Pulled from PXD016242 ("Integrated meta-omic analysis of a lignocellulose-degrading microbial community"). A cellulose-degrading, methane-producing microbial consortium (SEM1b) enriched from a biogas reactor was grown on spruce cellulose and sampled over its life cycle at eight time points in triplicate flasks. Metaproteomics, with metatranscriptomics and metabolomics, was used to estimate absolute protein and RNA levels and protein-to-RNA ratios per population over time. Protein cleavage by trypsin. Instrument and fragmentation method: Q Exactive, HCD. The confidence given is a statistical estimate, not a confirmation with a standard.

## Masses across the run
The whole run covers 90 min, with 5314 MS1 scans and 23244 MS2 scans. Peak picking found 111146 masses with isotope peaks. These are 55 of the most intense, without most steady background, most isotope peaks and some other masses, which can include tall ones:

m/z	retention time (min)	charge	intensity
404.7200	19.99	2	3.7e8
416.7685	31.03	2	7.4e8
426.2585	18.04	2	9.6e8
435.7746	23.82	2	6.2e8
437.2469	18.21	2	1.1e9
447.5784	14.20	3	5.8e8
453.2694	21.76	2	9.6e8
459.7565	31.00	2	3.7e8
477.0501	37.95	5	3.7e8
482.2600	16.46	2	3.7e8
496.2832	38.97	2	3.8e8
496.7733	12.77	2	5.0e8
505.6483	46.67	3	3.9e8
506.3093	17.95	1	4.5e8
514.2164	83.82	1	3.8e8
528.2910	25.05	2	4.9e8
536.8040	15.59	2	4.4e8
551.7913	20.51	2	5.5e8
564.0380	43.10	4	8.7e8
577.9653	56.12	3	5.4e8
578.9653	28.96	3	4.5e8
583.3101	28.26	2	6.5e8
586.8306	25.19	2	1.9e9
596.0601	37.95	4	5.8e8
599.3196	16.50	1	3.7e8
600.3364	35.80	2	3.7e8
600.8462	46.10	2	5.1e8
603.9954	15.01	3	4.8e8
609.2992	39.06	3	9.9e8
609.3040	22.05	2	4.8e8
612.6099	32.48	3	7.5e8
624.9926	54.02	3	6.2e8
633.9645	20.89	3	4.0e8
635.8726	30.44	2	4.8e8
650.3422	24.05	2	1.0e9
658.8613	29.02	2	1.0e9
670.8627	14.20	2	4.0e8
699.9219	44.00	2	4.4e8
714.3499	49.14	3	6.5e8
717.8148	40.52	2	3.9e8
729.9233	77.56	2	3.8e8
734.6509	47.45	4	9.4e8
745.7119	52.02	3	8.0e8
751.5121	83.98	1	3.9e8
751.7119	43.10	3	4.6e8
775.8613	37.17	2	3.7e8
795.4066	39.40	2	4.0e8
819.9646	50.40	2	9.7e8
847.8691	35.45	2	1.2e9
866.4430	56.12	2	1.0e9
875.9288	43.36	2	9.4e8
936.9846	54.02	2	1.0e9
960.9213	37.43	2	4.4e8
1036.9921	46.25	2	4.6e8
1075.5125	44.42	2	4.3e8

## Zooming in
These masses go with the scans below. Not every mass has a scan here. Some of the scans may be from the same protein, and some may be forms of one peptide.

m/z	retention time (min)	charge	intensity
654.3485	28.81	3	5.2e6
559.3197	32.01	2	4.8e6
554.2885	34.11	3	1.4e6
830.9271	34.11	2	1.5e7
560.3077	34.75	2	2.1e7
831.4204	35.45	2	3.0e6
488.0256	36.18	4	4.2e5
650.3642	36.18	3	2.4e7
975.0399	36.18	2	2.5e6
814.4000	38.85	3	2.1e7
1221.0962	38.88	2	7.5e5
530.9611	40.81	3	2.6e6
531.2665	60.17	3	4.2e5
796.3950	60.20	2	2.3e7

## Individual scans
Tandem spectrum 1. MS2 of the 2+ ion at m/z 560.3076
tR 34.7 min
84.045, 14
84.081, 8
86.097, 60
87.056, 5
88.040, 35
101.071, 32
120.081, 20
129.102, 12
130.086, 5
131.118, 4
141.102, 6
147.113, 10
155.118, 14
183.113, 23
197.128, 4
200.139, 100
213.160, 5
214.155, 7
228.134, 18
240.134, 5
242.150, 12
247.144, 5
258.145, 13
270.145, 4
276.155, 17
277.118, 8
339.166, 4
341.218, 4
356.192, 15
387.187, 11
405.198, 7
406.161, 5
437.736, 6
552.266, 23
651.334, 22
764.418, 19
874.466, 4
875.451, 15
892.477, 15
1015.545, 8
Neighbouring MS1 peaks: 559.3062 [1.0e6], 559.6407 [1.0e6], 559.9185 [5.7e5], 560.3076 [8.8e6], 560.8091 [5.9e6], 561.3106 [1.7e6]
Call: NLQIVFEEK
Assignment confidence: high, 99%
Source protein: Asparagine--tRNA ligase (asnS, A3DBI2, Acetivibrio thermocellus)
Ions assigned: 84.045 imm. E-H2O | 84.081 imm. K-NH3 | 86.097 imm. L/I | 87.056 a1 | 101.071 imm. Q | 120.081 imm. F | 129.102 y1-H2O | 130.086 y1-NH3 | 147.113 y1 | 200.139 a2 | 213.160 int(IV) | 214.155 int(LQ-CO) | 228.134 b2 | 242.150 int(LQ) | 247.144 int(VF) | 258.145 y2-H2O | 276.155 y2 | 277.118 int(FE) | 339.166 b3-NH3 | 341.218 int(QIV) | 356.192 b3 | 387.187 y3-H2O | 405.198 y3 | 406.161 int(FEE) | 437.736 y7-H2O^2+ | 552.266 y4 | 651.334 y5 | 764.418 y6 | 874.466 y7-H2O | 875.451 y7-NH3 | 892.477 y7

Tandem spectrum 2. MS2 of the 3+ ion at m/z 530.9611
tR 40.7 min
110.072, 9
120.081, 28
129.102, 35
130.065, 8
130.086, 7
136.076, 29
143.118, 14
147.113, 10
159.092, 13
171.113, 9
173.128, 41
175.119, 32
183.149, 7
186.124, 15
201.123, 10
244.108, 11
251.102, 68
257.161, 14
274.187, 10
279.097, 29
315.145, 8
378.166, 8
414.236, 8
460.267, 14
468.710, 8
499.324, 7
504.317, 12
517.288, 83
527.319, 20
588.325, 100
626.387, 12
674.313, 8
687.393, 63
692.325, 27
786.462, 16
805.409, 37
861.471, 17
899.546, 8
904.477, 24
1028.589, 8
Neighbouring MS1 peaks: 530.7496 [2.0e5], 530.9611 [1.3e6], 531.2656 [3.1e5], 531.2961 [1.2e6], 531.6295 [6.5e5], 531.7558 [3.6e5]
Call: DYVGKEIVVAGWVR
Assignment confidence: high, 99%
Source protein: Asparagine--tRNA ligase (asnS, A3DBI2, Acetivibrio thermocellus)
Ions assigned: 136.076 imm. Y | 143.118 int(VA-CO) | 159.092 imm. W | 171.113 int(VA) | 175.119 y1 | 186.124 int(GK) | 244.108 int(GW) | 251.102 a2 | 257.161 y2-NH3 | 274.187 y2 | 279.097 b2 | 315.145 int(AGW) | 378.166 b3 | 414.236 int(VGKE) | 460.267 y3 | 517.288 y4 | 588.325 y5 | 674.313 b6-H2O | 687.393 y6 | 692.325 b6 | 786.462 y7 | 805.409 b7 | 899.546 y8 | 904.477 b8 | 1028.589 y9

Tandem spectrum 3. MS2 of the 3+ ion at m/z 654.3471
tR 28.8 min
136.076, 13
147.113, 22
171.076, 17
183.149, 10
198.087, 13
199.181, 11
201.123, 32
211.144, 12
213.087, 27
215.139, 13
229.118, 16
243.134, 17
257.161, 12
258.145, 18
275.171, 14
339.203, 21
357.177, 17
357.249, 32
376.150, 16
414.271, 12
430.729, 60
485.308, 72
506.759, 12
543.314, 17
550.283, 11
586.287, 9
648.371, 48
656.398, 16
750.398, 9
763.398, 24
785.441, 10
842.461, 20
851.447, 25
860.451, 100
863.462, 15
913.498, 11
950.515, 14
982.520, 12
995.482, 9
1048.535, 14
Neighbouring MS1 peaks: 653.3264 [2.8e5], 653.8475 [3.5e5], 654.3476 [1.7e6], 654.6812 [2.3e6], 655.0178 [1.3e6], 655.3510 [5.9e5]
Call: ATKIEIEGASTPDYPLQK
Assignment confidence: high, 99%
Source protein: Asparagine--tRNA ligase (asnS, A3DBI2, Acetivibrio thermocellus)
Ions assigned: 136.076 imm. Y | 147.113 y1 | 183.149 int(PL-CO) | 211.144 int(PL) | 213.087 int(PD) | 215.139 int(IE-CO) | 243.134 int(IE) | 257.161 y2-H2O | 258.145 y2-NH3 | 275.171 y2 | 339.203 int(PLQ) | 357.177 int(ASTP) | 376.150 int(PDY) | 414.271 b4 | 430.729 y7^2+ | 485.308 y4 | 543.314 b5 | 586.287 int(PDYPL) | 648.371 y5 | 656.398 b6 | 763.398 y6 | 785.441 b7 | 842.461 b8 | 860.451 y7 | 913.498 b9 | 982.520 b10-H2O | 1048.535 y9

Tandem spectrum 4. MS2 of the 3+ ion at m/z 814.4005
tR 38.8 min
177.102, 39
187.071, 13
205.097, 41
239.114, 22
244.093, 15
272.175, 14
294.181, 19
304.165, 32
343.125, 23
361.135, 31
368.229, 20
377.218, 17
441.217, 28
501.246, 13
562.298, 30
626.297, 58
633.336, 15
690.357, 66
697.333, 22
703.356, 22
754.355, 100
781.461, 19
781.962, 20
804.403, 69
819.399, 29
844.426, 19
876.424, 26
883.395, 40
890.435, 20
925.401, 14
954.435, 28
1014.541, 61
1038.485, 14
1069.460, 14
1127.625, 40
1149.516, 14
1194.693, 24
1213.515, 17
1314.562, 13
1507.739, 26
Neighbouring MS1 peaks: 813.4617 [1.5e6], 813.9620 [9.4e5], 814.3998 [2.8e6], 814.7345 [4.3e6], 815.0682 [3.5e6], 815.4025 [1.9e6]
Call: GFVYVHTPIITGSDAEGAGQM(ox)FK
Assignment confidence: high, 99%
Source protein: Asparagine--tRNA ligase (asnS, A3DBI2, Acetivibrio thermocellus)
Ions assigned: 177.102 a2 | 187.071 int(DA) | 205.097 b2 | 239.114 int(HT) | 294.181 y2 | 304.165 b3 | 361.135 int(TGSD) | 377.218 y3-CH4SO | 441.217 y3 | 501.246 int(YVHT) | 562.298 y5-CH4SO | 626.297 y5 | 633.336 y6-CH4SO | 690.357 y7-CH4SO | 697.333 y6 | 703.356 b6 | 754.355 y7 | 804.403 b7 | 819.399 y16^2+ | 844.426 b16^2+ | 883.395 y8 | 890.435 y9-CH4SO | 954.435 y9 | 1014.541 b9 | 1069.460 y10 | 1127.625 b10 | 1149.516 y12-CH4SO | 1213.515 y12 | 1314.562 y13

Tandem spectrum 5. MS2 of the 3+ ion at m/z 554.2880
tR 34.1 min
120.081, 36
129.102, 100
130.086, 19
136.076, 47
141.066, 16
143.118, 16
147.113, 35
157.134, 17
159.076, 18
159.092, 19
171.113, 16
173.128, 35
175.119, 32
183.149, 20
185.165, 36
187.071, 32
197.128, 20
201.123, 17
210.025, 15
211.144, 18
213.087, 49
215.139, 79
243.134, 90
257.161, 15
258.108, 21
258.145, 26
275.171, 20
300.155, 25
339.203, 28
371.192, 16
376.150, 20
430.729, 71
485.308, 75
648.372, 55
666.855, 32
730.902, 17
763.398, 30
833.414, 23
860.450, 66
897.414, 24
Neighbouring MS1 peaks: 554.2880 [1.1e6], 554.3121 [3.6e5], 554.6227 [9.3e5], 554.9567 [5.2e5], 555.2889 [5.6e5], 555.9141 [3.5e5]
Against scan 3, the neutral mass is about 300.18 Da lighter. The peaks in common include that scan's y1, y2, y4, y5, y6, y7 and y7^2+. Shifted by that mass: that scan's b5 to 243.134 (b2 here).
Call: IEIEGASTPDYPLQK
Assignment confidence: high, 99%
Source protein: Asparagine--tRNA ligase (asnS, A3DBI2, Acetivibrio thermocellus)
Ions assigned: 129.102 y1-H2O | 130.086 y1-NH3 | 136.076 imm. Y | 141.066 int(AS-H2O) | 147.113 y1 | 159.076 int(AS) | 183.149 int(PL-CO) | 187.071 int(EG) | 211.144 int(PL) | 213.087 int(PD) | 215.139 a2 | 243.134 b2 | 257.161 y2-H2O | 258.108 int(EGA) | 258.145 y2-NH3 | 275.171 y2 | 300.155 int(IEG) | 339.203 int(PLQ) | 371.192 int(IEGA) | 376.150 int(PDY) | 430.729 y7^2+ | 485.308 y4 | 648.372 y5 | 763.398 y6 | 860.450 y7

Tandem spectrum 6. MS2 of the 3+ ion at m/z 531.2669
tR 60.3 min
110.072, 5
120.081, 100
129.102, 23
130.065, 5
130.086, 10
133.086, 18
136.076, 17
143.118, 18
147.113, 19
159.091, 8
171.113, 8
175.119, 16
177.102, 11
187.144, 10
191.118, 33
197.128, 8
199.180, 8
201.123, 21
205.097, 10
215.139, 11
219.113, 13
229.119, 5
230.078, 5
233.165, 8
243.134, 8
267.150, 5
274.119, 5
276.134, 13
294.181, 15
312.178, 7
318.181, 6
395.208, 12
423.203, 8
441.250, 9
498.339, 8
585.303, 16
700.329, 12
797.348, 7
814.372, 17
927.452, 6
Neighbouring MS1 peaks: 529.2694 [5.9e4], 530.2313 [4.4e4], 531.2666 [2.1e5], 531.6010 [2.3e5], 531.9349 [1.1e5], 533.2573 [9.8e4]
Call: AFGFIELNDGSFFK
Assignment confidence: high, 99%
Source protein: Asparagine--tRNA ligase (asnS, A3DBI2, Acetivibrio thermocellus)
Ions assigned: 120.081 imm. F | 129.102 y1-H2O | 130.086 y1-NH3 | 147.113 y1 | 177.102 int(FG-CO) | 191.118 a2 | 205.097 int(FG) | 215.139 int(IE-CO) | 219.113 b2 | 230.078 int(ND) | 243.134 int(IE) | 276.134 b3 | 294.181 y2 | 318.181 int(GFI) | 395.208 a4 | 423.203 b4 | 441.250 y3 | 585.303 y5 | 700.329 y6 | 797.348 y7-NH3 | 814.372 y7 | 927.452 y8

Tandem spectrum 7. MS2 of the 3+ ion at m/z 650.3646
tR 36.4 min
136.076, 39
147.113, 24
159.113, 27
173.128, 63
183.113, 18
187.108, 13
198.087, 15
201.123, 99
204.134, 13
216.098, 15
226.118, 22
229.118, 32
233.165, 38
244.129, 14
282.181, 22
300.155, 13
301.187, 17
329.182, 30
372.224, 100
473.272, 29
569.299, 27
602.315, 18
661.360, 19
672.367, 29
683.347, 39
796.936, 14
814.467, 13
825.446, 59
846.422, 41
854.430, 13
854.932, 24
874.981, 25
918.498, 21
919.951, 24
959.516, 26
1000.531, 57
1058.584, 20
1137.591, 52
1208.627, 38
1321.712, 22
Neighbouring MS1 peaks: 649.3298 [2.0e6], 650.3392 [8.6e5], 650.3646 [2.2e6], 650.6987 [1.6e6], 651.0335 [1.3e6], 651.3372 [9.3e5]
Call: LSVGSAIIAHGELVETPGAK
Assignment confidence: high, 99%
Source protein: Asparagine--tRNA ligase (asnS, A3DBI2, Acetivibrio thermocellus)
Ions assigned: 147.113 y1 | 159.113 int(SV-CO) | 173.128 a2 | 183.113 b2-H2O | 187.108 int(SV) | 198.087 int(GSA-H2O) | 201.123 b2 | 216.098 int(GSA) | 226.118 int(PGA) | 229.118 int(VE) | 244.129 int(SVG) | 282.181 b3-H2O | 300.155 int(GEL) | 329.182 int(GSAI) | 372.224 y4 | 473.272 y5 | 569.299 y11^2+ | 602.315 y6 | 661.360 y13^2+ | 796.936 y16^2+ | 814.467 y8 | 825.446 y17^2+ | 874.981 y18^2+ | 918.498 y19^2+ | 1000.531 y10 | 1137.591 y11 | 1208.627 y12 | 1321.712 y13

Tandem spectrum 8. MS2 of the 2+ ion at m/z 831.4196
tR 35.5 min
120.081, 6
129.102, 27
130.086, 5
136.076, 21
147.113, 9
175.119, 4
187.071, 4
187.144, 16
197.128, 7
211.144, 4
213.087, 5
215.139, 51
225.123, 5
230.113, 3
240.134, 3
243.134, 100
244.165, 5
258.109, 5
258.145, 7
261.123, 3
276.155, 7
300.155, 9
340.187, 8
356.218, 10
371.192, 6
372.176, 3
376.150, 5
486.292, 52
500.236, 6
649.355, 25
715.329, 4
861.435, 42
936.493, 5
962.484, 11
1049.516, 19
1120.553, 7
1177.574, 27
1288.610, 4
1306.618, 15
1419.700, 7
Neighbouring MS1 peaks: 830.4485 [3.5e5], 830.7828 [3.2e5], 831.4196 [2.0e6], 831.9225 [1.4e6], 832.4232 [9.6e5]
Compared with scan 5, this peptide measures about 0.98 Da heavier. The peaks in common include that scan's b2 and y1. Shifted by that mass: that scan's y2 to 276.155, y4 to 486.292, y5 to 649.355, y7 to 861.435.
Call: IEIEGASTPDYPLQ(deam)K
Assignment confidence: high, 99%
Source protein: Asparagine--tRNA ligase (asnS, A3DBI2, Acetivibrio thermocellus)
Ions assigned: 129.102 y1-H2O | 130.086 y1-NH3 | 136.076 imm. Y | 147.113 y1 | 187.071 int(EG) | 211.144 int(PL) | 213.087 int(PD) | 215.139 a2 | 225.123 b2-H2O | 243.134 b2 | 258.109 int(EGA) | 258.145 y2-H2O | 261.123 int(YP) | 276.155 y2 | 300.155 int(IEG) | 340.187 int(PLQ(deam)) | 356.218 b3 | 371.192 int(IEGA) | 372.176 int(EIE) | 376.150 int(PDY) | 486.292 y4 | 649.355 y5 | 715.329 int(PDYPLQ(deam)) | 861.435 y7 | 962.484 y8 | 1049.516 y9 | 1120.553 y10 | 1177.574 y11 | 1288.610 y12-H2O | 1306.618 y12 | 1419.700 y13

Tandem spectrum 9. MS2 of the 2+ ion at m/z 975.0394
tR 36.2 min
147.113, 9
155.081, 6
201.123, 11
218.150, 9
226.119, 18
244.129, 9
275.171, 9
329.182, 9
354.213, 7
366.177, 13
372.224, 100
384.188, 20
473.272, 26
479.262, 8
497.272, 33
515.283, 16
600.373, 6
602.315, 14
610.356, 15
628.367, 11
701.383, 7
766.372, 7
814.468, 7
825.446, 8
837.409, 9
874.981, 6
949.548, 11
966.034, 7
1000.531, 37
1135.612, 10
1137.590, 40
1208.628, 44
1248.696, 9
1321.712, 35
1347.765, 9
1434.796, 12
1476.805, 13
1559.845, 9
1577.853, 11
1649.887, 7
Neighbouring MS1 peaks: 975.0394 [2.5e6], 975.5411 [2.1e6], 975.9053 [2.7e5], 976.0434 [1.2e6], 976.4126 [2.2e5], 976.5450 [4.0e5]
The same neutral mass as scan 7, at another charge and at about the same time. Recurring here: scan 7's y6, y8, y10, y11, y12, y13, y17^2+ and y18^2+.
Call: LSVGSAIIAHGELVETPGAK
Assignment confidence: high, 99%
Source protein: Asparagine--tRNA ligase (asnS, A3DBI2, Acetivibrio thermocellus)
Ions assigned: 147.113 y1 | 155.081 int(PG) | 201.123 b2 | 218.150 y2 | 226.119 int(PGA) | 244.129 int(SVG) | 275.171 y3 | 329.182 int(GSAI) | 354.213 y4-H2O | 372.224 y4 | 473.272 y5 | 497.272 b6-H2O | 515.283 b6 | 600.373 a7 | 602.315 y6 | 610.356 b7-H2O | 628.367 b7 | 701.383 y7 | 814.468 y8 | 825.446 y17^2+ | 874.981 y18^2+ | 949.548 b10 | 966.034 precursor-H2O^2+ | 1000.531 y10 | 1135.612 b12 | 1137.590 y11 | 1208.628 y12 | 1248.696 b13 | 1321.712 y13 | 1347.765 b14 | 1434.796 y14 | 1476.805 b15 | 1559.845 b16-H2O | 1577.853 b16 | 1649.887 y17

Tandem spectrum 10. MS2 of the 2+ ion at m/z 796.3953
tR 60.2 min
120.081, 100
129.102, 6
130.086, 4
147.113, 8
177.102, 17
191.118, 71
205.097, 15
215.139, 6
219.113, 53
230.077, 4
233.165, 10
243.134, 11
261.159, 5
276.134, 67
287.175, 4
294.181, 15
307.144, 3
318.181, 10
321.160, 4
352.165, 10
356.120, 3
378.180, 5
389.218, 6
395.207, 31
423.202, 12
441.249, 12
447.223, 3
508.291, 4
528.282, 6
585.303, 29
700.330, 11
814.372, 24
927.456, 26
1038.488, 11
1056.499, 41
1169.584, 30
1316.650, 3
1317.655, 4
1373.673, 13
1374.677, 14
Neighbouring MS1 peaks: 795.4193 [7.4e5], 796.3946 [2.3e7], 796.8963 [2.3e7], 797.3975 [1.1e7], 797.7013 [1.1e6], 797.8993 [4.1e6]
Same neutral mass as scan 6, at another charge and at about the same time. Recurring here: that scan's b4, y1, y2, y3, y5, y6, y7 and y8.
Call: AFGFIELNDGSFFK
Assignment confidence: high, 99%
Source protein: Asparagine--tRNA ligase (asnS, A3DBI2, Acetivibrio thermocellus)
Ions assigned: 120.081 imm. F | 129.102 y1-H2O | 130.086 y1-NH3 | 147.113 y1 | 177.102 int(FG-CO) | 191.118 a2 | 205.097 int(FG) | 215.139 int(IE-CO) | 219.113 b2 | 230.077 int(ND) | 233.165 int(FI-CO) | 243.134 int(IE) | 261.159 int(FI) | 276.134 b3 | 294.181 y2 | 318.181 int(GFI) | 352.165 int(FGF) | 395.207 a4 | 423.202 b4 | 441.249 y3 | 447.223 int(GFIE) | 528.282 y4 | 585.303 y5 | 700.330 y6 | 814.372 y7 | 927.456 y8 | 1038.488 y9-H2O | 1056.499 y9 | 1169.584 y10 | 1316.650 y11 | 1317.655 y11 iso1 | 1373.673 y12 | 1374.677 y12 iso1

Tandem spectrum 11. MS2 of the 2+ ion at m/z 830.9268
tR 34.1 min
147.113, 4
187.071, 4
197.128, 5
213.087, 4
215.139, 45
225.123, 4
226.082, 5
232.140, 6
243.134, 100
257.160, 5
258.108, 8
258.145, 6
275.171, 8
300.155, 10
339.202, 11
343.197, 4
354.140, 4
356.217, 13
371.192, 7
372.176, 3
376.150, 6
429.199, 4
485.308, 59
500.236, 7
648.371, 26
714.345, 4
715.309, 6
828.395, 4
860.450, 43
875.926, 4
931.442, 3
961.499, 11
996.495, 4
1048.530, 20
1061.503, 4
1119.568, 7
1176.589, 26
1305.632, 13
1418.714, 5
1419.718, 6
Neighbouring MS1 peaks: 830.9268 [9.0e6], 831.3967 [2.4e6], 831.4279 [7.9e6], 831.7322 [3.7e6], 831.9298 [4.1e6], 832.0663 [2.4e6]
Same neutral mass as scan 5, at another charge and at about the same time. The peaks in common include that scan's b2, y1, y2, y4, y5 and y7.
Call: IEIEGASTPDYPLQK
Assignment confidence: high, 99%
Source protein: Asparagine--tRNA ligase (asnS, A3DBI2, Acetivibrio thermocellus)
Ions assigned: 147.113 y1 | 187.071 int(EG) | 213.087 int(PD) | 215.139 a2 | 225.123 b2-H2O | 243.134 b2 | 257.160 y2-H2O | 258.108 int(EGA) | 258.145 y2-NH3 | 275.171 y2 | 300.155 int(IEG) | 339.202 int(PLQ) | 356.217 b3 | 371.192 int(IEGA) | 372.176 int(EIE) | 376.150 int(PDY) | 429.199 int(EIEG) | 485.308 y4 | 648.371 y5 | 714.345 int(PDYPLQ) | 860.450 y7 | 961.499 y8 | 1048.530 y9 | 1119.568 y10 | 1176.589 y11 | 1305.632 y12 | 1418.714 y13 | 1419.718 y13 iso1

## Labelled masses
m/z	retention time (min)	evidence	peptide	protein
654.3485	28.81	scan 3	ATKIEIEGASTPDYPLQK	asnS
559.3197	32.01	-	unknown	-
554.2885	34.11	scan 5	IEIEGASTPDYPLQK	asnS
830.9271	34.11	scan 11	IEIEGASTPDYPLQK	asnS
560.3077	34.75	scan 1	NLQIVFEEK	asnS
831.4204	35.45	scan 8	IEIEGASTPDYPLQ(deam)K	asnS
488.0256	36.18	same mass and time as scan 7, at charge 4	LSVGSAIIAHGELVETPGAK	asnS
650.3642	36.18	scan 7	LSVGSAIIAHGELVETPGAK	asnS
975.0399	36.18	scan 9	LSVGSAIIAHGELVETPGAK	asnS
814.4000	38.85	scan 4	GFVYVHTPIITGSDAEGAGQM(ox)FK	asnS
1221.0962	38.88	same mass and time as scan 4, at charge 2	GFVYVHTPIITGSDAEGAGQM(ox)FK	asnS
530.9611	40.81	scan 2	DYVGKEIVVAGWVR	asnS
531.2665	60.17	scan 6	AFGFIELNDGSFFK	asnS
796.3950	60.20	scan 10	AFGFIELNDGSFFK	asnS

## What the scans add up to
- Scans 1, 2, 3, 4, 5, 6, 7, 8, 9, 10 and 11: 7 peptides of Asparagine--tRNA ligase (asnS, A3DBI2, Acetivibrio thermocellus). These scans cover residues 15-28, 35-57, 68-87, 94-111 and 154-176 of its 464 residues.